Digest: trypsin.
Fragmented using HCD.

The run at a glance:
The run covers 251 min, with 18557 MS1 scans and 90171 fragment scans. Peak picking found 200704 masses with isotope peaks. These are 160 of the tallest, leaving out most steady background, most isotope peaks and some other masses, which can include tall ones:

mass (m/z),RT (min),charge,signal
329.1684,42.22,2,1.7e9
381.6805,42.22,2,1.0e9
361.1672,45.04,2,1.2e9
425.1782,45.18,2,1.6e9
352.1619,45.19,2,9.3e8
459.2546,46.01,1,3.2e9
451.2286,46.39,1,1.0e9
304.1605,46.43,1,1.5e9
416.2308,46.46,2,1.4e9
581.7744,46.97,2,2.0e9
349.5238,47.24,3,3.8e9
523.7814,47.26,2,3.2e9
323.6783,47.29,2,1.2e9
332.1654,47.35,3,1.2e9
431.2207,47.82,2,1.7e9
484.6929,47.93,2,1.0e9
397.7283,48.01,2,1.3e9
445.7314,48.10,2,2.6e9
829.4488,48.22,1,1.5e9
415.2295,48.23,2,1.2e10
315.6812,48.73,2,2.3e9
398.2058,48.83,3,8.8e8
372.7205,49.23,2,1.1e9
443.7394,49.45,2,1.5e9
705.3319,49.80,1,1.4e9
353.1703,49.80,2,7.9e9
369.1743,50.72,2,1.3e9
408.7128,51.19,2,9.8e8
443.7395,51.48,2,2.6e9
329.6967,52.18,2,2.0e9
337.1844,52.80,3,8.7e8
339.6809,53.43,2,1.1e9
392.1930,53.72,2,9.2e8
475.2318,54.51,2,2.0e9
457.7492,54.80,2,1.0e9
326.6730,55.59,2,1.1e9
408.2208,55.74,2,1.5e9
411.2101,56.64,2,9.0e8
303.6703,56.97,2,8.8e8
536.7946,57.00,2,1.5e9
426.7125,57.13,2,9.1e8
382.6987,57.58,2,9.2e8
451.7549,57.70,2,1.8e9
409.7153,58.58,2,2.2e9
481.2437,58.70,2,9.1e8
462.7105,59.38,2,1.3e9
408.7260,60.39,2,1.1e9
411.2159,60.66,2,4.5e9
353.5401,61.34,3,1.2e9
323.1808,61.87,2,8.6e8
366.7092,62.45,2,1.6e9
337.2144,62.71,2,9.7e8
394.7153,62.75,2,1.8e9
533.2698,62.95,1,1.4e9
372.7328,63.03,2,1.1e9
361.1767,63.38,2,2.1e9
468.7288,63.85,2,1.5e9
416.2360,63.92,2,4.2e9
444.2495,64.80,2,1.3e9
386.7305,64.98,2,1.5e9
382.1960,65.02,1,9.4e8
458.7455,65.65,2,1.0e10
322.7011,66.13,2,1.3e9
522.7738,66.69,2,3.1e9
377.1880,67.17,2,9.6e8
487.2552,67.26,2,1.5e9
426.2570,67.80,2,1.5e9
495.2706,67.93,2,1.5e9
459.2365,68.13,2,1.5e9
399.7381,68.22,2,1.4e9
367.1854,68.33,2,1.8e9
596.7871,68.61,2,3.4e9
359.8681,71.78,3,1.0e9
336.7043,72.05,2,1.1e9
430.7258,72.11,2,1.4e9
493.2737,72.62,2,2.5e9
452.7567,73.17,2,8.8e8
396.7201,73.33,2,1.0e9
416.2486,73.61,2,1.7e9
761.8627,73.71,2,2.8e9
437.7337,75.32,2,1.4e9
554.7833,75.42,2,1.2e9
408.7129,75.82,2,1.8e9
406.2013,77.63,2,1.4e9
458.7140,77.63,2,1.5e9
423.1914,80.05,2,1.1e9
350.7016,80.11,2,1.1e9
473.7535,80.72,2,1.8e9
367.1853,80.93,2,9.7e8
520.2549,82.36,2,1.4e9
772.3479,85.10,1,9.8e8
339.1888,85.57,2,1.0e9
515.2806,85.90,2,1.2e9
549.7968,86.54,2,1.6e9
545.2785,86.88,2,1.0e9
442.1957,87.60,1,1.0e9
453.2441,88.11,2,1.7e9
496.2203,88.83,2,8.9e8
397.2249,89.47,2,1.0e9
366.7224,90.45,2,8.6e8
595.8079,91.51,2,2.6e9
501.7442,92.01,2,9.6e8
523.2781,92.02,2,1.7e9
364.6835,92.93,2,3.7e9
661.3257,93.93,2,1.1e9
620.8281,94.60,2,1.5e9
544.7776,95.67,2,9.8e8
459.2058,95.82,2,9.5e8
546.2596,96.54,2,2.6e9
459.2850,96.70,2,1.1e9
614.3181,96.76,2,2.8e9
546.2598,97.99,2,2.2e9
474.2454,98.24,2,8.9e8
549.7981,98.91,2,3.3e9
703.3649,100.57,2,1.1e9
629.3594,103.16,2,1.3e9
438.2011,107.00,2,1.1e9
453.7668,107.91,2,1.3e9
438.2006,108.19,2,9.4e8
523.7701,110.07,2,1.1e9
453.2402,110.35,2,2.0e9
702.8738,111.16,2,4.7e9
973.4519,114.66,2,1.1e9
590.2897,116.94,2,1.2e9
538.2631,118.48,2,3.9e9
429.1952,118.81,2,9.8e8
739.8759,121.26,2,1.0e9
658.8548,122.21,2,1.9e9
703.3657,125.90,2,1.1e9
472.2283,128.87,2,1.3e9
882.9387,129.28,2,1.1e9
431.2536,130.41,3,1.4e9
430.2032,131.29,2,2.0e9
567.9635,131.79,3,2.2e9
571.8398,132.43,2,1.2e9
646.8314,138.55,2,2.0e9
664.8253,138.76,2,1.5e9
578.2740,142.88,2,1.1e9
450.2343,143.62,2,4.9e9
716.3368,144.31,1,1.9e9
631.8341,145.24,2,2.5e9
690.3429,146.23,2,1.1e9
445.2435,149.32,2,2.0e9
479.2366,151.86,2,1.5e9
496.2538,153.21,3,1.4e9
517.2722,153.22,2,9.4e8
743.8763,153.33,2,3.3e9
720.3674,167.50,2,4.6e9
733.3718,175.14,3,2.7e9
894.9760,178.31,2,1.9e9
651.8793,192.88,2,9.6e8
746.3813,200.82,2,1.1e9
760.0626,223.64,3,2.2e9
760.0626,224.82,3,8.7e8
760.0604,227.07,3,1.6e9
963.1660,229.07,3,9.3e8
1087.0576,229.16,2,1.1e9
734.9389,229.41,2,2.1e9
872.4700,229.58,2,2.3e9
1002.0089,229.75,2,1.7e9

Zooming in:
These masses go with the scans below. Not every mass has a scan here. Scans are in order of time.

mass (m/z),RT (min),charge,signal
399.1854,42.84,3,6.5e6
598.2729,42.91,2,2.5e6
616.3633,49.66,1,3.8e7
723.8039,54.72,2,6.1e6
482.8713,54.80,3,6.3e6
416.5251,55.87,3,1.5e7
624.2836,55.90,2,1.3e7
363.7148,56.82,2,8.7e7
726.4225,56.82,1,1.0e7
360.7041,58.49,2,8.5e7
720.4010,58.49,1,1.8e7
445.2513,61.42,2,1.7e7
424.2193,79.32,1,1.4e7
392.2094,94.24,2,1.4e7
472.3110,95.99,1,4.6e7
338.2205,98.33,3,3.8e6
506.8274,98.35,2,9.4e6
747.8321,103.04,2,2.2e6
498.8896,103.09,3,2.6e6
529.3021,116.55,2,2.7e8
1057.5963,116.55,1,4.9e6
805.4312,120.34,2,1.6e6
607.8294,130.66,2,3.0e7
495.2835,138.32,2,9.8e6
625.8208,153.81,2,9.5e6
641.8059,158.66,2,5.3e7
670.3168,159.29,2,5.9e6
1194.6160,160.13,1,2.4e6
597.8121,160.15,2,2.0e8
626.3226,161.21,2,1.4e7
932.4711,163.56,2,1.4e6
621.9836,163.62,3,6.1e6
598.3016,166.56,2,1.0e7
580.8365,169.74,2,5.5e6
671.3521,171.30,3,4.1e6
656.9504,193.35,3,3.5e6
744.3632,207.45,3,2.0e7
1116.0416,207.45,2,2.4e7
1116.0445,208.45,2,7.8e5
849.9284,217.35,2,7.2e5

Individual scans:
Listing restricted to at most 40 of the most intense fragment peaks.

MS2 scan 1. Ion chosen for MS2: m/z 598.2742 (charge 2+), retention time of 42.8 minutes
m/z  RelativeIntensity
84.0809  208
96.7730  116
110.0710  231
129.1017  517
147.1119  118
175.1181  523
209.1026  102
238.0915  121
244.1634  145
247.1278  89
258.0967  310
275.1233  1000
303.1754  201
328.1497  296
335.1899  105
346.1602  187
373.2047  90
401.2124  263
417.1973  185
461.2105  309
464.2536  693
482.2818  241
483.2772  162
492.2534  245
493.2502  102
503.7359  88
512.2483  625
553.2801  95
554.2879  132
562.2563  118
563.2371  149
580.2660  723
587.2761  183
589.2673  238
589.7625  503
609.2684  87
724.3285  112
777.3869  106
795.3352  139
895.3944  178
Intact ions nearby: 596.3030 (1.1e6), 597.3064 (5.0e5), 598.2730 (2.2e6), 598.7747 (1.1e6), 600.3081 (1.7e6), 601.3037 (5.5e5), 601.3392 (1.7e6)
What each peak is: 84.0809 -> imm. K-NH3, 110.0710 -> imm. H, 175.1181 -> y(1), 401.2124 -> y(3), 503.7359 -> y(9)-NH3 2+, 512.2483 -> y(9) 2+, 587.2761 -> y(5), 589.2673 -> precursor-H2O 2+, 589.7625 -> precursor-NH3 2+, 609.2684 -> b(6), 724.3285 -> y(6), 795.3352 -> b(8), 895.3944 -> y(8)
Shortlist:
- GDKGNHGQ(+0.98)PER	98%

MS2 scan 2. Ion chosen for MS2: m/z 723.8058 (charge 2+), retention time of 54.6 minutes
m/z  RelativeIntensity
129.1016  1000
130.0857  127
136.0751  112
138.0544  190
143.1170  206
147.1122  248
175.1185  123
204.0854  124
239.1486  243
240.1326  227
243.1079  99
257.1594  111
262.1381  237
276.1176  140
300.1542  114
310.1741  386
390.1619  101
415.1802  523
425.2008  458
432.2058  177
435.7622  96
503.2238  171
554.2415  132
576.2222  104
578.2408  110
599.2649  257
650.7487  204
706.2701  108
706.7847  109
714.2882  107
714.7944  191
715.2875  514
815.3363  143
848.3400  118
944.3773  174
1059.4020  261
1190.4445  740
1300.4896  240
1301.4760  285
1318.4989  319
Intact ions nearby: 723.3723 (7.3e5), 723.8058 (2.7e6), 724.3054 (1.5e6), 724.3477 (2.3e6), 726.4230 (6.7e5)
What each peak is: 129.1016 -> y(1)-H2O, 130.0857 -> y(1)-NH3, 136.0751 -> imm. Y, 147.1122 -> y(1), 239.1486 -> b(2)-H2O, 240.1326 -> b(2)-NH3, 257.1594 -> b(2), 262.1381 -> y(2), 425.2008 -> y(3), 503.2238 -> b(4), 599.2649 -> y(5), 650.7487 -> b(11) 2+, 714.2882 -> y(6), 714.7944 -> precursor-H2O 2+, 715.2875 -> precursor-NH3 2+, 815.3363 -> y(7), 848.3400 -> b(7), 944.3773 -> y(8), 1059.4020 -> y(9), 1190.4445 -> y(10), 1300.4896 -> b(11), 1301.4760 -> y(11)-NH3, 1318.4989 -> y(11)
Shortlist:
- KQMDETDSSYDK	99%

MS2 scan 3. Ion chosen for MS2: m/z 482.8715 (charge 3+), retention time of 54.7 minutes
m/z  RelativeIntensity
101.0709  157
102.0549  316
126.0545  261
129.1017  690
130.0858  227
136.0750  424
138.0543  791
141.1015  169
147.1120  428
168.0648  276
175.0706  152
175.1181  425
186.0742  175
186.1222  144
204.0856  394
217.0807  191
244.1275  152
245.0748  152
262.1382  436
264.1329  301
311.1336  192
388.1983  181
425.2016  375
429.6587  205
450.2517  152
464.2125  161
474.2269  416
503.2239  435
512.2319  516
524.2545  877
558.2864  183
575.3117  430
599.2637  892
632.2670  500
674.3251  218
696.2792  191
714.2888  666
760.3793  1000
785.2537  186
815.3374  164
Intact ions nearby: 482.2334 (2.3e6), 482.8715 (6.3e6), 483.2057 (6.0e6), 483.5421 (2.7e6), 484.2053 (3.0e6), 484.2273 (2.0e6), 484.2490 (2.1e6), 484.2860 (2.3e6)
The same neutral mass as scan 2, at another charge and at about the same time. The peaks in common include scan 2's b(4), y(1), y(2), y(3), y(5), y(6) and y(7).
What each peak is: 101.0709 -> imm. Q, 102.0549 -> imm. E, 129.1017 -> y(1)-H2O, 130.0858 -> y(1)-NH3, 136.0750 -> imm. Y, 147.1120 -> y(1), 244.1275 -> y(2)-H2O, 262.1382 -> y(2), 388.1983 -> b(3), 425.2016 -> y(3), 503.2239 -> b(4), 512.2319 -> y(4), 599.2637 -> y(5), 632.2670 -> b(5), 696.2792 -> y(6)-H2O, 714.2888 -> y(6), 815.3374 -> y(7)
Shortlist:
- KQMDETDSSYDK	99%

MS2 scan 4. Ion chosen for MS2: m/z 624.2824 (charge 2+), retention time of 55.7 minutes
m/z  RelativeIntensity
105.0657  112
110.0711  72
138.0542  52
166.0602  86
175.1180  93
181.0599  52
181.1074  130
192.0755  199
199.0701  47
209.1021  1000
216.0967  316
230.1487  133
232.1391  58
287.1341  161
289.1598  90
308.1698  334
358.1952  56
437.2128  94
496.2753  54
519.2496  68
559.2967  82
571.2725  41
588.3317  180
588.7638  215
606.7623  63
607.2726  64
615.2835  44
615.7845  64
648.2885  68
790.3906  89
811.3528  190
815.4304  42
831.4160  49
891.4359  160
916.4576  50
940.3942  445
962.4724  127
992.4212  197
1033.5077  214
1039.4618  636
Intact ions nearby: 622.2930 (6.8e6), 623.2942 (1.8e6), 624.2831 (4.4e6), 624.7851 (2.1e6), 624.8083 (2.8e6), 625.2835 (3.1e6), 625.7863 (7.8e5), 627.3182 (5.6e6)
What each peak is: 110.0711 -> imm. H, 175.1180 -> y(1), 181.1074 -> a(2), 209.1021 -> b(2), 289.1598 -> y(2), 308.1698 -> b(3), 437.2128 -> b(4), 519.2496 -> y(4), 588.7638 -> y(9) 2+, 648.2885 -> y(5), 811.3528 -> y(6), 940.3942 -> y(7), 1039.4618 -> y(8)
Shortlist:
- AHVEYETENR	99%

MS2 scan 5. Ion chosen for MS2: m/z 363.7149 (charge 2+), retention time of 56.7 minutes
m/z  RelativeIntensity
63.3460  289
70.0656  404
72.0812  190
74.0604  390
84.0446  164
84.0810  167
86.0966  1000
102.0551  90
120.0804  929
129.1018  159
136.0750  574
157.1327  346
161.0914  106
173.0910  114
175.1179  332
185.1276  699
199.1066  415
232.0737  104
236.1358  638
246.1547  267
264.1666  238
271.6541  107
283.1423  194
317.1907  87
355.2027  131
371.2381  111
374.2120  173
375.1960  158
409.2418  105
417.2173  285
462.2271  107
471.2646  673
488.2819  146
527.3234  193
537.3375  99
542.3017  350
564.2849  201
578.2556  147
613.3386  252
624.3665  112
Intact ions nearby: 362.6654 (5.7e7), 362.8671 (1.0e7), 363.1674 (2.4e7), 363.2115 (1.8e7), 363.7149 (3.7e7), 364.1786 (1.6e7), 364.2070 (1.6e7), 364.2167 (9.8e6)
What each peak is: 70.0656 -> imm. P, 86.0966 -> imm. L/I, 157.1327 -> a(2), 175.1179 -> y(1), 185.1276 -> b(2), 236.1358 -> y(5) 2+, 246.1547 -> y(2), 271.6541 -> y(6) 2+, 317.1907 -> y(3), 355.2027 -> precursor-NH3 2+, 374.2120 -> y(4), 471.2646 -> y(5), 542.3017 -> y(6), 613.3386 -> y(7)
Shortlist:
- IAAPGAAR	99%

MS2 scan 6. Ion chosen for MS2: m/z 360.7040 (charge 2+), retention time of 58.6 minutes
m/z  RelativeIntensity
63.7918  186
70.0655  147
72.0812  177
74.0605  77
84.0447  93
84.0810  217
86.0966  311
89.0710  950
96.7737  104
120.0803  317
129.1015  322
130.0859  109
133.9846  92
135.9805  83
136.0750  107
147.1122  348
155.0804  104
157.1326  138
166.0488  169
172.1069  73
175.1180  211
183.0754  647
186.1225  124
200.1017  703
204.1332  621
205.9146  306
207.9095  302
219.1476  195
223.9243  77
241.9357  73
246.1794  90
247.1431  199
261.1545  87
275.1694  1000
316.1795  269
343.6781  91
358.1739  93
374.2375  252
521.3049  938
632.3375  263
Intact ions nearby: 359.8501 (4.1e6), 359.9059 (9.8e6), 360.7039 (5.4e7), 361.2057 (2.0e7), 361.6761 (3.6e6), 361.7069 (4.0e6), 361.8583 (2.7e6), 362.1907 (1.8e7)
What each peak is: 72.0812 -> imm. V, 84.0447 -> imm. Q-NH3, 84.0810 -> imm. K-NH3, 120.0803 -> imm. F, 129.1015 -> y(1)-H2O, 130.0859 -> y(1)-NH3, 147.1122 -> y(1), 172.1069 -> a(2), 183.0754 -> b(2)-NH3, 186.1225 -> y(2)-H2O, 200.1017 -> b(2), 204.1332 -> y(2), 219.1476 -> int(FV-CO), 247.1431 -> int(FV), 261.1545 -> y(5) 2+, 275.1694 -> y(3), 374.2375 -> y(4), 521.3049 -> y(5), 632.3375 -> y(6)-NH3
Shortlist:
- AQFVAGK	99%

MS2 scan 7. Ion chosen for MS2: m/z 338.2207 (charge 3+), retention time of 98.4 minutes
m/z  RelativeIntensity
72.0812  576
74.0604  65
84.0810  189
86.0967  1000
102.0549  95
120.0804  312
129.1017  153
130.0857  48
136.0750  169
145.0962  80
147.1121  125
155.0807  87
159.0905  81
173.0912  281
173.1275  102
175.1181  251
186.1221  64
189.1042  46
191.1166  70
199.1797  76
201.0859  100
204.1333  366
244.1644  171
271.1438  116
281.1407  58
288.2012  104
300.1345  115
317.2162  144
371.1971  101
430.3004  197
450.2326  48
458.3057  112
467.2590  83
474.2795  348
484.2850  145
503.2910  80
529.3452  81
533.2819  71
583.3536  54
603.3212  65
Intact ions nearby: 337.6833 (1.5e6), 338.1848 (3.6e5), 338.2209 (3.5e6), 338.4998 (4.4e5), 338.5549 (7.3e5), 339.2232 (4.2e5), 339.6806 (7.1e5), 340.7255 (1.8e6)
What each peak is: 72.0812 -> imm. V, 74.0604 -> y(1) 2+, 84.0810 -> imm. K-NH3, 86.0967 -> imm. L/I, 129.1017 -> y(1)-H2O, 130.0857 -> y(1)-NH3, 147.1121 -> y(1), 186.1221 -> y(2)-H2O, 204.1333 -> y(2), 317.2162 -> y(3), 430.3004 -> y(4), 467.2590 -> b(4)-NH3, 484.2850 -> b(4), 583.3536 -> b(5)
Shortlist:
- KNQLVLIGK	99%

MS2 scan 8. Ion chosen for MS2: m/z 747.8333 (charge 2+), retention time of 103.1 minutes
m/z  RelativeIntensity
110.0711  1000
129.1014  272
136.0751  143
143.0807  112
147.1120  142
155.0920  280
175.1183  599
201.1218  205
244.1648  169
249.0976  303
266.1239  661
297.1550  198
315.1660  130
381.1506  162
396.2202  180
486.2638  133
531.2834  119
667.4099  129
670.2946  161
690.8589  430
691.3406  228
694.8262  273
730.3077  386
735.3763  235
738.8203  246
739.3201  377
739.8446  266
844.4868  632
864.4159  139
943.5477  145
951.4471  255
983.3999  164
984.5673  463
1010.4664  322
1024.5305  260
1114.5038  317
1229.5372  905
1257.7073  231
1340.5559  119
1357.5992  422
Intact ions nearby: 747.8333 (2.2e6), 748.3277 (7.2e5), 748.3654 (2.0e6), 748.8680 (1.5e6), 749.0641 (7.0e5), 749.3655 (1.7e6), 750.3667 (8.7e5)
What each peak is: 110.0711 -> imm. H, 136.0751 -> imm. Y, 143.0807 -> int(AA), 175.1183 -> y(1), 249.0976 -> b(2)-NH3, 266.1239 -> b(2), 381.1506 -> b(3), 531.2834 -> y(5), 670.2946 -> y(12)-H2O 2+, 735.3763 -> y(7), 738.8203 -> precursor-H2O 2+, 739.3201 -> precursor-NH3 2+, 864.4159 -> y(8), 951.4471 -> y(9), 1114.5038 -> y(10), 1229.5372 -> y(11), 1340.5559 -> y(12)-NH3, 1357.5992 -> y(12)
Shortlist:
- HQDYSEGFVAADR	99%

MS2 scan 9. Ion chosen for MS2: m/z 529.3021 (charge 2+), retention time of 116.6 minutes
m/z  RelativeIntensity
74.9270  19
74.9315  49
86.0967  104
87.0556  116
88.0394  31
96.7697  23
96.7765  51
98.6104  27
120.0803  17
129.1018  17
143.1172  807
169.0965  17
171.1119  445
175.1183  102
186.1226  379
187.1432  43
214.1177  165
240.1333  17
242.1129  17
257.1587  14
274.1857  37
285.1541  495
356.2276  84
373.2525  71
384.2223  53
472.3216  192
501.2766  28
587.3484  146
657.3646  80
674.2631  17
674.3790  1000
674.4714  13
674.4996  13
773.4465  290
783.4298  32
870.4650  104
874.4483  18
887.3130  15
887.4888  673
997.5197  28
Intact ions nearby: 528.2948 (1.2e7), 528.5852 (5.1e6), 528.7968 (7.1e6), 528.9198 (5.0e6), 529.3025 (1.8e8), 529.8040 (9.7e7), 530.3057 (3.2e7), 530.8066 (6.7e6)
What each peak is: 87.0556 -> imm. N, 88.0394 -> imm. D, 143.1172 -> a(2), 171.1119 -> b(2), 175.1183 -> y(1), 186.1226 -> int(VN-CO), 214.1177 -> int(VN), 257.1587 -> a(3), 274.1857 -> y(2), 285.1541 -> b(3), 356.2276 -> y(3)-NH3, 373.2525 -> y(3), 384.2223 -> b(4), 472.3216 -> y(4), 587.3484 -> y(5), 674.3790 -> y(6), 773.4465 -> y(7), 870.4650 -> y(8)-NH3, 887.4888 -> y(8)
Shortlist:
- AVNVSDVVVR	99%

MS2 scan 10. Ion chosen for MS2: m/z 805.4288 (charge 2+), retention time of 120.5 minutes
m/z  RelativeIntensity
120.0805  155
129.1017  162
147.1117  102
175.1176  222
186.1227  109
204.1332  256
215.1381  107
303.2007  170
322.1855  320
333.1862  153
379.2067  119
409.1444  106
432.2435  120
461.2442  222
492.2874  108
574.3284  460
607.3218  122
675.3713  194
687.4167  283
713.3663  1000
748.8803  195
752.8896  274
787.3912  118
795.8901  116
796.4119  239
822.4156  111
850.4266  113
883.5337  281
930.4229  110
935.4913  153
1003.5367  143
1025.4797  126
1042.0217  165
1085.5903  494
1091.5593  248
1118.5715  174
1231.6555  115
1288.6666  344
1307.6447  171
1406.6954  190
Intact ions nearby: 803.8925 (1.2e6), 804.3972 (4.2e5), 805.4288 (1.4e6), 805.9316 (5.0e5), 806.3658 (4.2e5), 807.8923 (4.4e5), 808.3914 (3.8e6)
What each peak is: 129.1017 -> y(1)-H2O, 147.1117 -> y(1), 186.1227 -> y(2)-H2O, 204.1332 -> y(2), 303.2007 -> y(3), 322.1855 -> b(3), 379.2067 -> b(4), 432.2435 -> y(4), 492.2874 -> b(5), 607.3218 -> b(6), 675.3713 -> y(7), 713.3663 -> y(14) 2+, 748.8803 -> y(15) 2+, 796.4119 -> precursor-H2O 2+, 822.4156 -> b(8), 935.4913 -> b(9), 1003.5367 -> y(10), 1118.5715 -> y(11), 1231.6555 -> y(12), 1288.6666 -> y(13), 1307.6447 -> b(13)
Shortlist:
- IAHGLDSQIGSVEVGK	99%

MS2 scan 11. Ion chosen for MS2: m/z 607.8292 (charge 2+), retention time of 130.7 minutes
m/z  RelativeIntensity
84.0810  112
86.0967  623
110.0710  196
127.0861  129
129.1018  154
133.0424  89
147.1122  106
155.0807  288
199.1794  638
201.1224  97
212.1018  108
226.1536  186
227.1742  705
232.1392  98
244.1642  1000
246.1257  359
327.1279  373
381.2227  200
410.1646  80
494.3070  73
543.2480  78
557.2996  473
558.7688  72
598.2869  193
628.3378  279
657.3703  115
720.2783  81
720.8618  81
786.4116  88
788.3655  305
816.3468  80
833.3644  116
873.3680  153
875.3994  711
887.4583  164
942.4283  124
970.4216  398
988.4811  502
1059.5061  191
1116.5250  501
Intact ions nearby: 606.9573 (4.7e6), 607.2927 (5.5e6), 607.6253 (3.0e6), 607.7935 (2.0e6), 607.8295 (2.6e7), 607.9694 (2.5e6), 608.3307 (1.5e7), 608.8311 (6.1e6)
What each peak is: 86.0967 -> imm. L/I, 133.0424 -> imm. C(cam), 199.1794 -> a(2), 201.1224 -> int(LS), 227.1742 -> b(2), 232.1392 -> y(2), 557.2996 -> y(5), 628.3378 -> y(6), 788.3655 -> y(7), 875.3994 -> y(8), 988.4811 -> y(9)
Shortlist:
- LLLSC(+57.02)APVEGR	99%

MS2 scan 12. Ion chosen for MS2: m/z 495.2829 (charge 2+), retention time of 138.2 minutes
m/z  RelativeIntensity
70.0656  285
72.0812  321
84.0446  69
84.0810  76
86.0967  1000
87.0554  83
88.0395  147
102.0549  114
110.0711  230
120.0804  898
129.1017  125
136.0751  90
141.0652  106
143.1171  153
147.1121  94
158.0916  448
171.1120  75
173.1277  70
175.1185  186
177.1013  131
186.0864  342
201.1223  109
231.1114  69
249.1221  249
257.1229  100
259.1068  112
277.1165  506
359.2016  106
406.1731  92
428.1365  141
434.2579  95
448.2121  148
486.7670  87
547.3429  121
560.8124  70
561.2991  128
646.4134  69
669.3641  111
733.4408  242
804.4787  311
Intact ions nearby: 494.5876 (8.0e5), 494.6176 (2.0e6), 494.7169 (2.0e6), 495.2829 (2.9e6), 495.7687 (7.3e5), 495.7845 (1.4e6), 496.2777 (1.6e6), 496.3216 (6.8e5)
What each peak is: 72.0812 -> imm. V, 84.0810 -> imm. K-NH3, 86.0967 -> imm. L/I, 87.0554 -> a(1), 129.1017 -> y(1)-H2O, 147.1121 -> y(1), 158.0916 -> a(2), 173.1277 -> int(LS-CO), 186.0864 -> b(2), 201.1223 -> int(LS), 257.1229 -> b(3), 434.2579 -> y(4), 486.7670 -> precursor-NH3 2+, 547.3429 -> y(5), 646.4134 -> y(6), 733.4408 -> y(7), 804.4787 -> y(8)
Shortlist:
- NAASVLSSLK	99%

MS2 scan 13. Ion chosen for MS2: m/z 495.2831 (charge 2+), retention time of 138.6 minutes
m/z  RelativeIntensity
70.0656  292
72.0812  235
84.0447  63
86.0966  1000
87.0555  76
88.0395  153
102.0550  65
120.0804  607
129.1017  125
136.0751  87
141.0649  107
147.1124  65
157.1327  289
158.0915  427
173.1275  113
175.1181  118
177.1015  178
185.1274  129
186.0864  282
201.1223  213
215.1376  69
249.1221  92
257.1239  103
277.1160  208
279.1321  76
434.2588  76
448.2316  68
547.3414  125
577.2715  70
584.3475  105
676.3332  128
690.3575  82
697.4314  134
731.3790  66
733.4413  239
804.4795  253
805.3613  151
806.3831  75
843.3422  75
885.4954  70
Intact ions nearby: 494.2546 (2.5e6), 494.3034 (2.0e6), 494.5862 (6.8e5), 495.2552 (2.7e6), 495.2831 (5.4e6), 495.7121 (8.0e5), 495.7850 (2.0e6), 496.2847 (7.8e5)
Same precursor as scan 12 and at about the same time. The peaks in common include that scan's b(2), b(3), y(1), y(4), y(5), y(7) and y(8).
What each peak is: 72.0812 -> imm. V, 86.0966 -> imm. L/I, 87.0555 -> a(1), 129.1017 -> y(1)-H2O, 147.1124 -> y(1), 158.0915 -> a(2), 173.1275 -> int(LS-CO), 186.0864 -> b(2), 201.1223 -> int(LS), 257.1239 -> b(3), 434.2588 -> y(4), 547.3414 -> y(5), 733.4413 -> y(7), 804.4795 -> y(8)
Shortlist:
- NAASVLSSLK	99%

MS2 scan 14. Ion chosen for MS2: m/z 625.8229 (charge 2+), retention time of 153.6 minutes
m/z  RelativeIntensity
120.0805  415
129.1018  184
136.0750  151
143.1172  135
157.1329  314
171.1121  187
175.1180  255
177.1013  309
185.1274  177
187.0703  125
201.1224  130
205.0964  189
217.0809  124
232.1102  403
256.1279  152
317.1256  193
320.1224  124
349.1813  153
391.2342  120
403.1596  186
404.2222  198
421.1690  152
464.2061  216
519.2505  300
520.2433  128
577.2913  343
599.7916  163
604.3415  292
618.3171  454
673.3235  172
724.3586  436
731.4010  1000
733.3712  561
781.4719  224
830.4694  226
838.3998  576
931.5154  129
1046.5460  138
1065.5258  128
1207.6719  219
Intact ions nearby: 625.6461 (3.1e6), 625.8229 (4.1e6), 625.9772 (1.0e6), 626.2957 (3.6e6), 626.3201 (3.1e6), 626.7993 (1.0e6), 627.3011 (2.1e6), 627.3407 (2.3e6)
What each peak is: 120.0805 -> imm. F, 175.1180 -> y(1), 177.1013 -> a(2), 201.1224 -> int(TV), 205.0964 -> b(2), 217.0809 -> int(DT), 320.1224 -> b(3), 403.1596 -> b(4)-H2O, 404.2222 -> y(4), 421.1690 -> b(4), 519.2505 -> y(5), 618.3171 -> y(6), 731.4010 -> y(7), 830.4694 -> y(8), 931.5154 -> y(9), 1046.5460 -> y(10)
Shortlist:
- GFDTVLVDTAGR	99%

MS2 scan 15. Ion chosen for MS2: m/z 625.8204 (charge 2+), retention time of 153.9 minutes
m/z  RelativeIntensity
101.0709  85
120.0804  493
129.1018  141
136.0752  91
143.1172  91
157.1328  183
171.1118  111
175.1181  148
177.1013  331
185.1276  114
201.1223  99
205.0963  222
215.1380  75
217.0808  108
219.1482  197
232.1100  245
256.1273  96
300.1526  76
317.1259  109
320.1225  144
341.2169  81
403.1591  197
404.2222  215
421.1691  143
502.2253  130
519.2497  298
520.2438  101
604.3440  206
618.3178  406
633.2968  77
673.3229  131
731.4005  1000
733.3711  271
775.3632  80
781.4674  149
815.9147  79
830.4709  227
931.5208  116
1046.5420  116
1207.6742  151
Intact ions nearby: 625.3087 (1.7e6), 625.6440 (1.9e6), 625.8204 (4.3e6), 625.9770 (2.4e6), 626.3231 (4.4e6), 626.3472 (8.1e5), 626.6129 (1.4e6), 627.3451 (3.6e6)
Same precursor as scan 14 and at about the same time. Recurring here: scan 14's y(1), y(4), y(5), y(6), y(7), y(8), y(9) and y(10).
What each peak is: 120.0804 -> imm. F, 175.1181 -> y(1), 177.1013 -> a(2), 201.1223 -> int(TV), 205.0963 -> b(2), 217.0808 -> int(DT), 320.1225 -> b(3), 403.1591 -> b(4)-H2O, 404.2222 -> y(4), 421.1691 -> b(4), 502.2253 -> b(5)-H2O, 519.2497 -> y(5), 618.3178 -> y(6), 731.4005 -> y(7), 830.4709 -> y(8), 931.5208 -> y(9), 1046.5420 -> y(10)
Shortlist:
- GFDTVLVDTAGR	99%

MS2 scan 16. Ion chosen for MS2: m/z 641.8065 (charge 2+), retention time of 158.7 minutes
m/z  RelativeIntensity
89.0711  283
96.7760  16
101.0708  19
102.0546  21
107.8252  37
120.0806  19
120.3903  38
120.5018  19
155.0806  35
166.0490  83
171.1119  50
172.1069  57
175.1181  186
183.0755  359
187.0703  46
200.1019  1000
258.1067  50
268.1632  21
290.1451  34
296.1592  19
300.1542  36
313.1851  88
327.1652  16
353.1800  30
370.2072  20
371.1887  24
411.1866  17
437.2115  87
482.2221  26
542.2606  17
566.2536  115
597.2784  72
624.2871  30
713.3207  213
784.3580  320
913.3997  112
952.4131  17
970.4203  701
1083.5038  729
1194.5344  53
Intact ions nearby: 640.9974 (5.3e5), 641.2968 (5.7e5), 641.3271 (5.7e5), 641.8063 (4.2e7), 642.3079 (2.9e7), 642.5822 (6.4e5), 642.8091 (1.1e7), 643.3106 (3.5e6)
What each peak is: 101.0708 -> imm. Q, 102.0546 -> imm. E, 120.0806 -> imm. F, 171.1119 -> int(LG), 172.1069 -> a(2), 175.1181 -> y(1), 183.0755 -> b(2)-NH3, 187.0703 -> int(GE), 200.1019 -> b(2), 258.1067 -> int(GEA), 290.1451 -> y(2), 296.1592 -> b(3)-NH3, 300.1542 -> int(LGE), 313.1851 -> b(3), 353.1800 -> b(4)-NH3, 370.2072 -> b(4), 371.1887 -> int(LGEA), 437.2115 -> y(3), 482.2221 -> b(5)-NH3, 542.2606 -> y(9) 2+, 566.2536 -> y(4), 597.2784 -> y(10)-H2O 2+, 713.3207 -> y(5), 784.3580 -> y(6), 913.3997 -> y(7), 952.4131 -> y(8)-H2O, 970.4203 -> y(8), 1083.5038 -> y(9), 1194.5344 -> y(10)-NH3
Shortlist:
- AQLGEAFEFDR	99%

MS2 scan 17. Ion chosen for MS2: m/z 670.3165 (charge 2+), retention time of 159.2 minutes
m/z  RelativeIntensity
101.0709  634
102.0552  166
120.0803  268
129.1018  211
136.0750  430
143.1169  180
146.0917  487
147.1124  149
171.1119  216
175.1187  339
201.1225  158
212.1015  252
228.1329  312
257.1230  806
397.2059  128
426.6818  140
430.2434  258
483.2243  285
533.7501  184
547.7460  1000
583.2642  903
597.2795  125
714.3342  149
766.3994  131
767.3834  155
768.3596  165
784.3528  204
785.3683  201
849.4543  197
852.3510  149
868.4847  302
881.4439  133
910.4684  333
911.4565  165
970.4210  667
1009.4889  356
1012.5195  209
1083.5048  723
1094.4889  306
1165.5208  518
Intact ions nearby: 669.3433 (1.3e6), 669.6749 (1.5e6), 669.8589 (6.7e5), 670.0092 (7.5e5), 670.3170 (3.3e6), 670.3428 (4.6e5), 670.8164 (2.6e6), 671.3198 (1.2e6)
What each peak is: 101.0709 -> a(1), 102.0552 -> imm. E, 120.0803 -> imm. F, 175.1187 -> y(1), 257.1230 -> b(2), 533.7501 -> y(9)-NH3 2+, 597.2795 -> y(10)-H2O 2+, 784.3528 -> y(6), 970.4210 -> y(8), 1083.5048 -> y(9), 1165.5208 -> b(10)
Shortlist:
- (+57.02)-AQLGEAFEFDR	35%

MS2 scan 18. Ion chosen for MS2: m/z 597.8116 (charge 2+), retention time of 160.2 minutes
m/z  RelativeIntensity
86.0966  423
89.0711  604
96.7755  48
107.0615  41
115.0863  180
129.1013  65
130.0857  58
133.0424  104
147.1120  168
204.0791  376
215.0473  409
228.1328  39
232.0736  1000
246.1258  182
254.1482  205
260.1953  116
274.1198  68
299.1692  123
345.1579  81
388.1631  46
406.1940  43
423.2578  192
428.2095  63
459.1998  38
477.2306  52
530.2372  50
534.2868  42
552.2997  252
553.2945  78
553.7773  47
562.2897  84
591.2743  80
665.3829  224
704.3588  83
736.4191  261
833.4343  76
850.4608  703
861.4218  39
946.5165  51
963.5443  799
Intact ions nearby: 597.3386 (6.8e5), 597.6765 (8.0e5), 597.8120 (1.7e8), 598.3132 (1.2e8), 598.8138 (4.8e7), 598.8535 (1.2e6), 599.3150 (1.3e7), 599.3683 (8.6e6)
What each peak is: 86.0966 -> imm. L/I, 129.1013 -> y(1)-H2O, 130.0857 -> y(1)-NH3, 133.0424 -> imm. C(cam), 147.1120 -> y(1), 204.0791 -> a(2), 228.1328 -> int(LN), 232.0736 -> b(2), 246.1258 -> int(C(+57.02)L-CO), 260.1953 -> y(2), 274.1198 -> int(C(+57.02)L), 299.1692 -> int(LNA), 345.1579 -> b(3), 388.1631 -> int(C(+57.02)LN), 406.1940 -> int(IEY), 423.2578 -> y(3), 428.2095 -> int(NAIE), 459.1998 -> b(4), 477.2306 -> int(AIEY), 530.2372 -> b(5), 534.2868 -> y(4)-H2O, 552.2997 -> y(4), 553.7773 -> y(9)-NH3 2+, 562.2897 -> y(9) 2+, 665.3829 -> y(5), 736.4191 -> y(6), 833.4343 -> y(7)-NH3, 850.4608 -> y(7), 946.5165 -> y(8)-NH3, 963.5443 -> y(8)
Shortlist:
- AC(+57.02)LNAIEYLK	99%

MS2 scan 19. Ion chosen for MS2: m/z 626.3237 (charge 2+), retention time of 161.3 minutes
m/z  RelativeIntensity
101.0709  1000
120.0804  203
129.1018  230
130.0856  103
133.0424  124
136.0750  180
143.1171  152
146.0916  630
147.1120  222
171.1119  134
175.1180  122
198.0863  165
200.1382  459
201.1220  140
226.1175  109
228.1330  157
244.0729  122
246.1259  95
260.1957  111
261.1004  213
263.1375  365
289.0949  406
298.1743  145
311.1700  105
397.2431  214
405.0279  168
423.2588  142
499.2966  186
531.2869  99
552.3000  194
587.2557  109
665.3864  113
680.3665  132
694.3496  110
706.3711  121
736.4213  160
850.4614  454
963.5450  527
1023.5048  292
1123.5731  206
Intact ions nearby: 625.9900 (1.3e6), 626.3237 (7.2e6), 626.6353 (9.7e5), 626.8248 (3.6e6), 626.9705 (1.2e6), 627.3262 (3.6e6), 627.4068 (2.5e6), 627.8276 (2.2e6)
Compared with scan 18, the neutral mass is about 57.02 Da heavier. The peaks in common include that scan's y(1), y(2), y(3), y(4), y(5), y(6), y(7) and y(8). Moved by the same mass: scan 18's b(2) to 289.0949, b(5) to 587.2557.
What each peak is: 101.0709 -> a(1), 129.1018 -> y(1)-H2O, 130.0856 -> y(1)-NH3, 133.0424 -> imm. C(cam), 136.0750 -> imm. Y, 147.1120 -> y(1), 200.1382 -> int(LN-CO), 228.1330 -> int(LN), 260.1957 -> y(2), 261.1004 -> a(2), 289.0949 -> b(2), 423.2588 -> y(3), 552.3000 -> y(4), 587.2557 -> b(5), 665.3864 -> y(5), 736.4213 -> y(6), 850.4614 -> y(7), 963.5450 -> y(8), 1123.5731 -> y(9)
Shortlist:
- (+57.02)-AC(+57.02)LNAIEYLK	85%

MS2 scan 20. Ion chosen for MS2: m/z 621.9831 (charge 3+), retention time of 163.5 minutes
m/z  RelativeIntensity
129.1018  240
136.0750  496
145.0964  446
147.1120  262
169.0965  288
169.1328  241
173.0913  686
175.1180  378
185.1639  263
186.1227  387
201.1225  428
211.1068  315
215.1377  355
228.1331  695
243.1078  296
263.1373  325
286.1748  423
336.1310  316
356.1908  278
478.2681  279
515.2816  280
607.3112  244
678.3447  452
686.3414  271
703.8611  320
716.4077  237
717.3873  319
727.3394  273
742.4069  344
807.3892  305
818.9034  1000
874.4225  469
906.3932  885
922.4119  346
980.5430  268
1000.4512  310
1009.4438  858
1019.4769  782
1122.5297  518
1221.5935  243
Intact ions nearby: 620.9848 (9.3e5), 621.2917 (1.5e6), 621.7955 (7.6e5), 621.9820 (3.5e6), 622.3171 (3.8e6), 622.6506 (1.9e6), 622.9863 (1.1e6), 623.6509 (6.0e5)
What each peak is: 129.1018 -> y(1)-H2O, 147.1120 -> y(1), 211.1068 -> b(2)-NH3, 228.1331 -> b(2), 515.2816 -> int(TEK(+57.02)V), 678.3447 -> y(6), 703.8611 -> y(12) 2+, 742.4069 -> b(6), 807.3892 -> y(7), 818.9034 -> y(14) 2+, 874.4225 -> y(15)-NH3 2+, 922.4119 -> y(8), 1009.4438 -> y(9), 1122.5297 -> y(10), 1221.5935 -> y(11)
Shortlist:
- VQTEK(+57.02)VLSDESEAMLK	75%

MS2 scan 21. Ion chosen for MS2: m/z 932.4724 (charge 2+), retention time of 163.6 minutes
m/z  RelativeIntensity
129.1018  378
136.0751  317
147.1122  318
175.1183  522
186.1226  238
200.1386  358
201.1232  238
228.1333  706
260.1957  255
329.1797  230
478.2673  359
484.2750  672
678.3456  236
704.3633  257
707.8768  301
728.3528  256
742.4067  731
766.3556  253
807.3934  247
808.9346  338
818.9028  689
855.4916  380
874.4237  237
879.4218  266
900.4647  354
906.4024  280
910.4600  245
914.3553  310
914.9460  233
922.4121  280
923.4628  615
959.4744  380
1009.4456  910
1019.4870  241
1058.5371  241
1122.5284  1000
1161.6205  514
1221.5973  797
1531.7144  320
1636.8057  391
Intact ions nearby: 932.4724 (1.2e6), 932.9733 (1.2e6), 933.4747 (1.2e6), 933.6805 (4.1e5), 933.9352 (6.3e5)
What each peak is: 129.1018 -> y(1)-H2O, 147.1122 -> y(1), 200.1386 -> a(2), 201.1232 -> int(LS), 228.1333 -> b(2), 260.1957 -> y(2), 329.1797 -> b(3), 678.3456 -> y(6), 728.3528 -> b(13)-H2O 2+, 742.4067 -> b(6), 807.3934 -> y(7), 818.9028 -> y(14) 2+, 855.4916 -> b(7), 874.4237 -> y(15)-NH3 2+, 922.4121 -> y(8), 923.4628 -> precursor-H2O 2+, 1009.4456 -> y(9), 1122.5284 -> y(10), 1221.5973 -> y(11), 1636.8057 -> y(14)
Shortlist:
- VQTEK(+57.02)VLSDESEAMLK	65%
- VQTE(+57.02)KVLSDESEAMLK	10%

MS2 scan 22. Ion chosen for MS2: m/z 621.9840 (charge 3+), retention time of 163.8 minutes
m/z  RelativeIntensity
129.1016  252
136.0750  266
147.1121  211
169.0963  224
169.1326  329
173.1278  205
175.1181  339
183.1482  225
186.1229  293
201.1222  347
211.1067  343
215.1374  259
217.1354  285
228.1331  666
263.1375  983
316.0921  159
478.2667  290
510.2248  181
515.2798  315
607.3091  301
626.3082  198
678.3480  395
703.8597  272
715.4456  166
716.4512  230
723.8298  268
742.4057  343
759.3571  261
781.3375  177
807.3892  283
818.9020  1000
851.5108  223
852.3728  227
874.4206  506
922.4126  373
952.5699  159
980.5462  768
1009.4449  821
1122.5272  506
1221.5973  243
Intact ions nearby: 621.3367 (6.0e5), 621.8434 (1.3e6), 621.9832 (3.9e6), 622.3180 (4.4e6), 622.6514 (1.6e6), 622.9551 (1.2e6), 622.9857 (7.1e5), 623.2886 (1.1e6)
What each peak is: 129.1016 -> y(1)-H2O, 147.1121 -> y(1), 173.1278 -> int(LS-CO), 201.1222 -> int(LS), 211.1067 -> b(2)-NH3, 228.1331 -> b(2), 515.2798 -> int(TEK(+57.02)V), 626.3082 -> b(5)-NH3, 678.3480 -> y(6), 703.8597 -> y(12) 2+, 742.4057 -> b(6), 807.3892 -> y(7), 818.9020 -> y(14) 2+, 874.4206 -> y(15)-NH3 2+, 922.4126 -> y(8), 1009.4449 -> y(9), 1122.5272 -> y(10), 1221.5973 -> y(11)
Shortlist:
- VQTEK(+57.02)VLSDESEAMLK	85%

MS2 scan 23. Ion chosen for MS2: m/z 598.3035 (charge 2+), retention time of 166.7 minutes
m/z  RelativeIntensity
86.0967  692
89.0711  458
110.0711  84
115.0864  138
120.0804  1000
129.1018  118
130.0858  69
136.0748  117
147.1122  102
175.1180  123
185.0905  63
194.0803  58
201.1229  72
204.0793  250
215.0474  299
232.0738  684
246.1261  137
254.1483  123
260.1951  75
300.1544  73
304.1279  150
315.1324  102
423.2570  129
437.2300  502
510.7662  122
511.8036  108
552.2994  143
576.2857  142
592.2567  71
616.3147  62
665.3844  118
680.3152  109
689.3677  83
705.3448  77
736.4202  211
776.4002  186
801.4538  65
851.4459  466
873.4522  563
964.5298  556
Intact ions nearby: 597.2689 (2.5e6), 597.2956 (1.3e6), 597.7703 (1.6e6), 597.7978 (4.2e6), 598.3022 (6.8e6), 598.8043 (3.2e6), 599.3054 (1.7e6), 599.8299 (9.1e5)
Against scan 18, this peptide measures about 0.98 Da heavier. Recurring here: scan 18's b(2), y(1), y(2), y(3), y(4), y(5) and y(6). Shifted by that mass: that scan's y(7) to 851.4459, y(8) to 964.5298.
What each peak is: 86.0967 -> imm. L/I, 129.1018 -> y(1)-H2O, 130.0858 -> y(1)-NH3, 136.0748 -> imm. Y, 147.1122 -> y(1), 204.0793 -> a(2), 232.0738 -> b(2), 260.1951 -> y(2), 300.1544 -> int(LN(+0.98)A), 423.2570 -> y(3), 552.2994 -> y(4), 665.3844 -> y(5), 736.4202 -> y(6), 851.4459 -> y(7), 964.5298 -> y(8)
Shortlist:
- AC(+57.02)LN(+0.98)AIEYLK	99%

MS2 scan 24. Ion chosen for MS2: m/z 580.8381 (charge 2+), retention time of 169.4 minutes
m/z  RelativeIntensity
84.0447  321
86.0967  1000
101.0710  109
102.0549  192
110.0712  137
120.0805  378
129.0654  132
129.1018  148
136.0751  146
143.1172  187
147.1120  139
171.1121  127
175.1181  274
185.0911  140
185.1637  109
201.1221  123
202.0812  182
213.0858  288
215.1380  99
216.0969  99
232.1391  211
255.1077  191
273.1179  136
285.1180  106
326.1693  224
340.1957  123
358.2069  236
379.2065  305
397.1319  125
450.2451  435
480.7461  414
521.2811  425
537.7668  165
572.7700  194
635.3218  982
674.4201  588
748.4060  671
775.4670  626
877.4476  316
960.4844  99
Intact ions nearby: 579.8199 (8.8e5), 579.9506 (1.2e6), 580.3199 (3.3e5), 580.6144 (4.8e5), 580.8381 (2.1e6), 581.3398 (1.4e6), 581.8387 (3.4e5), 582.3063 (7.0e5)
What each peak is: 86.0967 -> imm. L/I, 101.0710 -> a(2), 120.0805 -> imm. F, 129.0654 -> b(2), 129.1018 -> y(1)-H2O, 147.1120 -> y(1), 202.0812 -> int(GSG), 216.0969 -> b(3), 255.1077 -> b(4)-H2O, 273.1179 -> b(4), 674.4201 -> y(6), 775.4670 -> y(7)
Shortlist:
- AGSGITPGLLFK	99%

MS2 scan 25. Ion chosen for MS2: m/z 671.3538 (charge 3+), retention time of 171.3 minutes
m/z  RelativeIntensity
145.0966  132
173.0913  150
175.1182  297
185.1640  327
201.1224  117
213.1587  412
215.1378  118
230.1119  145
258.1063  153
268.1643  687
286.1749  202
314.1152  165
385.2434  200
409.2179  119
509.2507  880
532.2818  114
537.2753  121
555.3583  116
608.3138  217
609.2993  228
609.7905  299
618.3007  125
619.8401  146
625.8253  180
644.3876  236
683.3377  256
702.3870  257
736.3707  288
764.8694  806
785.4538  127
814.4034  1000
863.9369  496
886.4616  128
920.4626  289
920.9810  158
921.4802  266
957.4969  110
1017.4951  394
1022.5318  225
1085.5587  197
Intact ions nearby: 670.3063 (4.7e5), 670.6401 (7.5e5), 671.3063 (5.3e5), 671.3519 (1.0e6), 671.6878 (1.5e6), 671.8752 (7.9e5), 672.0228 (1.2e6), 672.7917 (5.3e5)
What each peak is: 145.0966 -> a(2), 173.0913 -> b(2), 175.1182 -> y(1), 185.1640 -> int(LV-CO), 213.1587 -> int(LV), 215.1378 -> int(TL), 268.1643 -> b(3)-H2O, 286.1749 -> b(3), 385.2434 -> b(4), 409.2179 -> y(3), 537.2753 -> y(4), 608.3138 -> y(5), 625.8253 -> y(10) 2+, 683.3377 -> y(11) 2+, 736.3707 -> y(6), 764.8694 -> y(12) 2+, 814.4034 -> y(13) 2+, 863.9369 -> y(14) 2+, 921.4802 -> y(7), 1022.5318 -> y(8)
Shortlist:
- ATLVVYDDLTK(+57.02)QAQAYR	90%

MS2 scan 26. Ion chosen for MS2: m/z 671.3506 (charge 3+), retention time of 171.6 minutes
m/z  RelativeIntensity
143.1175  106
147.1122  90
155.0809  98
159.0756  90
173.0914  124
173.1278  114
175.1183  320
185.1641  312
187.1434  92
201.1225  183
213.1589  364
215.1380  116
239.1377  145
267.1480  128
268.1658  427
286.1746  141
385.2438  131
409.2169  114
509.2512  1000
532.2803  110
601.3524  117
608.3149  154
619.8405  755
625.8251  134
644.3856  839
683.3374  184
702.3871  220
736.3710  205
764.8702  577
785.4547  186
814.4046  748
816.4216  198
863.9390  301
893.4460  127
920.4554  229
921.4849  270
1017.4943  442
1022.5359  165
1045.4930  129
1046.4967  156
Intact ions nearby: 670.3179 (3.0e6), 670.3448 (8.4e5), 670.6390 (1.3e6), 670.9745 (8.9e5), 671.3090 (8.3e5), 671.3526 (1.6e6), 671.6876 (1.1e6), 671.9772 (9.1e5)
Same precursor as scan 25 and at about the same time. The peaks in common include that scan's y(6), y(7), y(8), y(10) 2+, y(11) 2+, y(12) 2+, y(13) 2+ and y(14) 2+.
What each peak is: 155.0809 -> b(2)-H2O, 173.0914 -> b(2), 175.1183 -> y(1), 268.1658 -> b(3)-H2O, 286.1746 -> b(3), 385.2438 -> b(4), 409.2169 -> y(3), 608.3149 -> y(5), 625.8251 -> y(10) 2+, 683.3374 -> y(11) 2+, 736.3710 -> y(6), 764.8702 -> y(12) 2+, 814.4046 -> y(13) 2+, 863.9390 -> y(14) 2+, 921.4849 -> y(7), 1022.5359 -> y(8)
Shortlist:
- ATLVVYDDLTK(+57.02)QAQAYR	90%

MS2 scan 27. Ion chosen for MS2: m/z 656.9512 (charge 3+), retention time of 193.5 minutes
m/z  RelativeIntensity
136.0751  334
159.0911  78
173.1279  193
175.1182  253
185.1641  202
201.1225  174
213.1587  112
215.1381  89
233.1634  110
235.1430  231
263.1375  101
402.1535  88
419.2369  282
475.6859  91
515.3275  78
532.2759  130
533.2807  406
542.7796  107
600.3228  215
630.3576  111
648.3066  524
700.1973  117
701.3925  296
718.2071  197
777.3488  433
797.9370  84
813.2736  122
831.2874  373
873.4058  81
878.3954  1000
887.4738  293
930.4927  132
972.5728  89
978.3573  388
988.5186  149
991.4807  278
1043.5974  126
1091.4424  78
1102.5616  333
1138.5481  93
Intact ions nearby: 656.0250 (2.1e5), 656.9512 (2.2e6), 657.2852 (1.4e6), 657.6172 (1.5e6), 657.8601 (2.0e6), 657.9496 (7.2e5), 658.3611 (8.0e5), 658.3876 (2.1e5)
What each peak is: 175.1182 -> y(1), 215.1381 -> int(LT), 419.2369 -> y(3), 533.2807 -> y(4), 648.3066 -> y(5), 700.1973 -> b(5)-H2O, 718.2071 -> b(5), 777.3488 -> y(6), 813.2736 -> b(6)-H2O, 831.2874 -> b(6), 878.3954 -> y(7), 978.3573 -> b(7), 991.4807 -> y(8), 1091.4424 -> b(8), 1138.5481 -> y(9)
Shortlist:
- EC(+57.02)HC(+57.02)MLFLTEDNPFR	99%
Probably mixed in: VLNTWADILNR, 2+, precursor 657.86. Ions: 213.1587 -> b(2), 515.3275 -> y(4), 630.3576 -> y(5), 701.3925 -> y(6), 887.4738 -> y(7), 988.5186 -> y(8), 1102.5616 -> y(9)

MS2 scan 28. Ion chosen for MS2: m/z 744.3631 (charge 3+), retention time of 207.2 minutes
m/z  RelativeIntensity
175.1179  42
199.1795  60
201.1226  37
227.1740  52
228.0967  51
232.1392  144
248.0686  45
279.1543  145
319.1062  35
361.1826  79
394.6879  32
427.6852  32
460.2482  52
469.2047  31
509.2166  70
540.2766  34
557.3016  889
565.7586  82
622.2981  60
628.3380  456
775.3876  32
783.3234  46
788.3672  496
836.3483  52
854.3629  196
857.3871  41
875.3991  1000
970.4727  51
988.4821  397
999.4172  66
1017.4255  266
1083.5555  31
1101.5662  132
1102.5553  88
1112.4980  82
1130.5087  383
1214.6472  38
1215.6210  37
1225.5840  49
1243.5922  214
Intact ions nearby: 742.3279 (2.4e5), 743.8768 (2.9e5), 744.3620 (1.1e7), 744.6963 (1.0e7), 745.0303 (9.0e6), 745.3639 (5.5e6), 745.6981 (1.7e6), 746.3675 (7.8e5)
Relative to scan 11, this peptide measures about 1016.42 Da heavier. The peaks in common include scan 11's y(2), y(5), y(6), y(7), y(8) and y(9). Shifted by that mass: scan 11's b(2) to 1243.5922 (b(11) here).
What each peak is: 175.1179 -> y(1), 199.1795 -> int(LL-CO), 201.1226 -> int(LS), 227.1740 -> int(LL), 232.1392 -> y(2), 248.0686 -> int(SC(+57.02)), 279.1543 -> y(5) 2+, 319.1062 -> int(SC(+57.02)A), 361.1826 -> y(3), 394.6879 -> y(7) 2+, 460.2482 -> y(4), 469.2047 -> b(4), 540.2766 -> y(5)-NH3, 557.3016 -> y(5), 628.3380 -> y(6), 783.3234 -> b(7), 788.3672 -> y(7), 836.3483 -> b(8)-H2O, 854.3629 -> b(8), 857.3871 -> y(8)-H2O, 875.3991 -> y(8), 970.4727 -> y(9)-H2O, 988.4821 -> y(9), 999.4172 -> b(9)-H2O, 1017.4255 -> b(9), 1083.5555 -> y(10)-H2O, 1101.5662 -> y(10), 1112.4980 -> b(10)-H2O, 1130.5087 -> b(10), 1214.6472 -> y(11), 1225.5840 -> b(11)-H2O, 1243.5922 -> b(11)
Shortlist:
- FGYTGEQAYLLLSC(+57.02)APVEGR	99%

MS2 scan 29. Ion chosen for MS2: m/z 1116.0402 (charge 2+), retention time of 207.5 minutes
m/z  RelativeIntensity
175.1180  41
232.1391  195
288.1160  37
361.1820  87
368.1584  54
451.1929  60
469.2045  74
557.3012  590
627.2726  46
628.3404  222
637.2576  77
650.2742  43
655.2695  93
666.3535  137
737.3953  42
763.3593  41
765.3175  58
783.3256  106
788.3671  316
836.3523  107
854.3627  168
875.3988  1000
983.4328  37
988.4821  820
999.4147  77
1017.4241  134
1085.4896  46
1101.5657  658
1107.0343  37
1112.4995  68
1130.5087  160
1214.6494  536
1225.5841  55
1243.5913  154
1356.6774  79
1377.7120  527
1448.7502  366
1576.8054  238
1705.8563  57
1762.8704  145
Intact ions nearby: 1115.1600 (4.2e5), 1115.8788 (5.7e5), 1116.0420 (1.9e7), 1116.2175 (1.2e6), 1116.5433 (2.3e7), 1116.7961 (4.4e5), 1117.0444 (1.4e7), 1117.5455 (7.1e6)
Same neutral mass as scan 28, in a different charge state and at about the same time. The peaks in common include scan 28's y(3), y(5), y(6), y(7), y(8), y(9), y(10) and y(11).
What each peak is: 175.1180 -> y(1), 232.1391 -> y(2), 288.1160 -> int(TGE), 361.1820 -> y(3), 368.1584 -> b(3), 451.1929 -> b(4)-H2O, 469.2045 -> b(4), 557.3012 -> y(5), 627.2726 -> a(6), 628.3404 -> y(6), 637.2576 -> b(6)-H2O, 655.2695 -> b(6), 765.3175 -> b(7)-H2O, 783.3256 -> b(7), 788.3671 -> y(7), 836.3523 -> b(8)-H2O, 854.3627 -> b(8), 875.3988 -> y(8), 988.4821 -> y(9), 999.4147 -> b(9)-H2O, 1017.4241 -> b(9), 1101.5657 -> y(10), 1107.0343 -> precursor-H2O 2+, 1112.4995 -> b(10)-H2O, 1130.5087 -> b(10), 1214.6494 -> y(11), 1225.5841 -> b(11)-H2O, 1243.5913 -> b(11), 1356.6774 -> b(12), 1377.7120 -> y(12), 1448.7502 -> y(13), 1576.8054 -> y(14), 1705.8563 -> y(15), 1762.8704 -> y(16)
Shortlist:
- FGYTGEQAYLLLSC(+57.02)APVEGR	99%

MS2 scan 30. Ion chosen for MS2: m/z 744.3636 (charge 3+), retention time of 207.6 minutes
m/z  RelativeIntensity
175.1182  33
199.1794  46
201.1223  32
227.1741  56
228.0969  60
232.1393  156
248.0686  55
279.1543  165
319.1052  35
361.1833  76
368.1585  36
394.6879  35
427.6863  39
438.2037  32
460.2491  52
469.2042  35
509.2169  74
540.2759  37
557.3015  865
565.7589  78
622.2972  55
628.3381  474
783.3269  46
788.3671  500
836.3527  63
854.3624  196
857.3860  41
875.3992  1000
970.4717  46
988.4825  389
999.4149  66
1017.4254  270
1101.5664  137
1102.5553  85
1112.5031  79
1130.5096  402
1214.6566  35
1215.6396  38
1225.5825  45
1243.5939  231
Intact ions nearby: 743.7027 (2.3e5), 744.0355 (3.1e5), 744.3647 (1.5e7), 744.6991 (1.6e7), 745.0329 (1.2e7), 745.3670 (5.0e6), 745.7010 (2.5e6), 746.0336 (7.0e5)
The same precursor as scan 28 and at about the same time. Shared peaks include that scan's y(5) 2+, y(6), y(7), y(7) 2+, y(8), y(9), y(10) and y(11).
What each peak is: 175.1182 -> y(1), 199.1794 -> int(LL-CO), 201.1223 -> int(LS), 227.1741 -> int(LL), 232.1393 -> y(2), 248.0686 -> int(SC(+57.02)), 279.1543 -> y(5) 2+, 319.1052 -> int(SC(+57.02)A), 361.1833 -> y(3), 368.1585 -> b(3), 394.6879 -> y(7) 2+, 438.2037 -> y(8) 2+, 460.2491 -> y(4), 469.2042 -> b(4), 540.2759 -> y(5)-NH3, 557.3015 -> y(5), 628.3381 -> y(6), 783.3269 -> b(7), 788.3671 -> y(7), 836.3527 -> b(8)-H2O, 854.3624 -> b(8), 857.3860 -> y(8)-H2O, 875.3992 -> y(8), 970.4717 -> y(9)-H2O, 988.4825 -> y(9), 999.4149 -> b(9)-H2O, 1017.4254 -> b(9), 1101.5664 -> y(10), 1112.5031 -> b(10)-H2O, 1130.5096 -> b(10), 1214.6566 -> y(11), 1225.5825 -> b(11)-H2O, 1243.5939 -> b(11)
Shortlist:
- FGYTGEQAYLLLSC(+57.02)APVEGR	99%

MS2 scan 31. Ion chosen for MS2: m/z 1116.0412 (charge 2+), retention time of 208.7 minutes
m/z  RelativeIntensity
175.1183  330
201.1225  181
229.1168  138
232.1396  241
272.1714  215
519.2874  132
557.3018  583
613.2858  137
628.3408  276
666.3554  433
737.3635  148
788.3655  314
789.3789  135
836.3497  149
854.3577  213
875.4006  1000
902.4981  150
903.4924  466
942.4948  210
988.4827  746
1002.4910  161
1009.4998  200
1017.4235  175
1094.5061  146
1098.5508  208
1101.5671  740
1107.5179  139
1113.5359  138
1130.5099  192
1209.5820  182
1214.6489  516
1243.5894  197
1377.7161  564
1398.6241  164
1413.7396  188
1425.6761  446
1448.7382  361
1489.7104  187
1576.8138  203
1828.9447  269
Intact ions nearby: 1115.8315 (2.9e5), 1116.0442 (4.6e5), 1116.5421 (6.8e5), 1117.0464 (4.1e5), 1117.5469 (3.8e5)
The same neutral mass as scan 28, at another charge. Shared peaks include scan 28's y(2), y(5), y(6), y(7), y(8), y(9), y(10) and y(11).
What each peak is: 175.1183 -> y(1), 201.1225 -> int(LS), 229.1168 -> int(VE), 232.1396 -> y(2), 557.3018 -> y(5), 628.3408 -> y(6), 788.3655 -> y(7), 836.3497 -> b(8)-H2O, 854.3577 -> b(8), 875.4006 -> y(8), 988.4827 -> y(9), 1017.4235 -> b(9), 1101.5671 -> y(10), 1107.5179 -> precursor-NH3 2+, 1130.5099 -> b(10), 1214.6489 -> y(11), 1243.5894 -> b(11), 1377.7161 -> y(12), 1448.7382 -> y(13), 1576.8138 -> y(14)
Shortlist:
- FGYTGEQAYLLLSC(+57.02)APVEGR	99%

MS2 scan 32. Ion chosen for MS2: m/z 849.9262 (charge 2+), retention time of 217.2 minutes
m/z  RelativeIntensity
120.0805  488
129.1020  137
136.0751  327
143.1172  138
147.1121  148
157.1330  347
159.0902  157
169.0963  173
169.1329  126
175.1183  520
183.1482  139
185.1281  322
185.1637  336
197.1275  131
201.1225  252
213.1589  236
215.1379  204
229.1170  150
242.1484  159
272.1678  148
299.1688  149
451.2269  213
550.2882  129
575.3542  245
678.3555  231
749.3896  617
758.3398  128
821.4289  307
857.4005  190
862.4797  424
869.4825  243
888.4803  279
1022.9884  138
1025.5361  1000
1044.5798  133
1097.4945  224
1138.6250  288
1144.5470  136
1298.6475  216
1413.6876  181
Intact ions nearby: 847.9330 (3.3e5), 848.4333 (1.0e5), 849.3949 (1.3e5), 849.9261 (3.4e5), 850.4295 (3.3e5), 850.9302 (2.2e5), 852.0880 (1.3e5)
What each peak is: 120.0805 -> imm. F, 136.0751 -> imm. Y, 157.1330 -> a(2), 175.1183 -> y(1), 185.1281 -> b(2), 197.1275 -> int(LT-H2O), 215.1379 -> int(LT), 299.1688 -> int(AQV), 451.2269 -> y(3), 550.2882 -> y(4), 678.3555 -> y(5), 749.3896 -> y(6), 862.4797 -> y(7), 1025.5361 -> y(8), 1138.6250 -> y(9), 1298.6475 -> y(10), 1413.6876 -> y(11)
Shortlist:
- ALTDC(+57.02)IYLAQVFER	99%

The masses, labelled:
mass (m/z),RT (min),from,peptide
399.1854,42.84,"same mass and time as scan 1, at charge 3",GDKGNHGQ(+0.98)PER
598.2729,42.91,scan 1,GDKGNHGQ(+0.98)PER
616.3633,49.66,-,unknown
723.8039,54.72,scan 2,KQMDETDSSYDK
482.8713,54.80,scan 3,KQMDETDSSYDK
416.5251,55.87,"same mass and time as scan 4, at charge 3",AHVEYETENR
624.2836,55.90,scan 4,AHVEYETENR
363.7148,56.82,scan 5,IAAPGAAR
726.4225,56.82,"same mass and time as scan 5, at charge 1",IAAPGAAR
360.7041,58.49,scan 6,AQFVAGK
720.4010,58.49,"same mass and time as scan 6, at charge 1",AQFVAGK
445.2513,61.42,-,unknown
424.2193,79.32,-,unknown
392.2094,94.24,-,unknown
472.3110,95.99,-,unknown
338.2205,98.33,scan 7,KNQLVLIGK
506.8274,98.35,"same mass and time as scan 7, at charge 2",KNQLVLIGK
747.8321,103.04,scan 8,HQDYSEGFVAADR
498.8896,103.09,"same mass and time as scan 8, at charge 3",HQDYSEGFVAADR
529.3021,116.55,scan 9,AVNVSDVVVR
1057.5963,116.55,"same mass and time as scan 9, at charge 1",AVNVSDVVVR
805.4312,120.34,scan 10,IAHGLDSQIGSVEVGK
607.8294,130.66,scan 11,LLLSC(+57.02)APVEGR
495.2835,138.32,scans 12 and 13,NAASVLSSLK
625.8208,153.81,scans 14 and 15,GFDTVLVDTAGR
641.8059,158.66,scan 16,AQLGEAFEFDR
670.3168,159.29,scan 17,(+57.02)-AQLGEAFEFDR (only a guess)
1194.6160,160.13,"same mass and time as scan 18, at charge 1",AC(+57.02)LNAIEYLK
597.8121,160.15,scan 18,AC(+57.02)LNAIEYLK
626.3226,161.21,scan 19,(+57.02)-AC(+57.02)LNAIEYLK
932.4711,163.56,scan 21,VQTEK(+57.02)VLSDESEAMLK (uncertain)
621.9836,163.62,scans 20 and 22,VQTEK(+57.02)VLSDESEAMLK
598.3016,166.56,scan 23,AC(+57.02)LN(+0.98)AIEYLK
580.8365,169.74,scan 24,AGSGITPGLLFK
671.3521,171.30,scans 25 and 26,ATLVVYDDLTK(+57.02)QAQAYR
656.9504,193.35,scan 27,EC(+57.02)HC(+57.02)MLFLTEDNPFR
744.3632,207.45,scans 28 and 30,FGYTGEQAYLLLSC(+57.02)APVEGR
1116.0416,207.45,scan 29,FGYTGEQAYLLLSC(+57.02)APVEGR
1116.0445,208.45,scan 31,FGYTGEQAYLLLSC(+57.02)APVEGR
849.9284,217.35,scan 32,ALTDC(+57.02)IYLAQVFER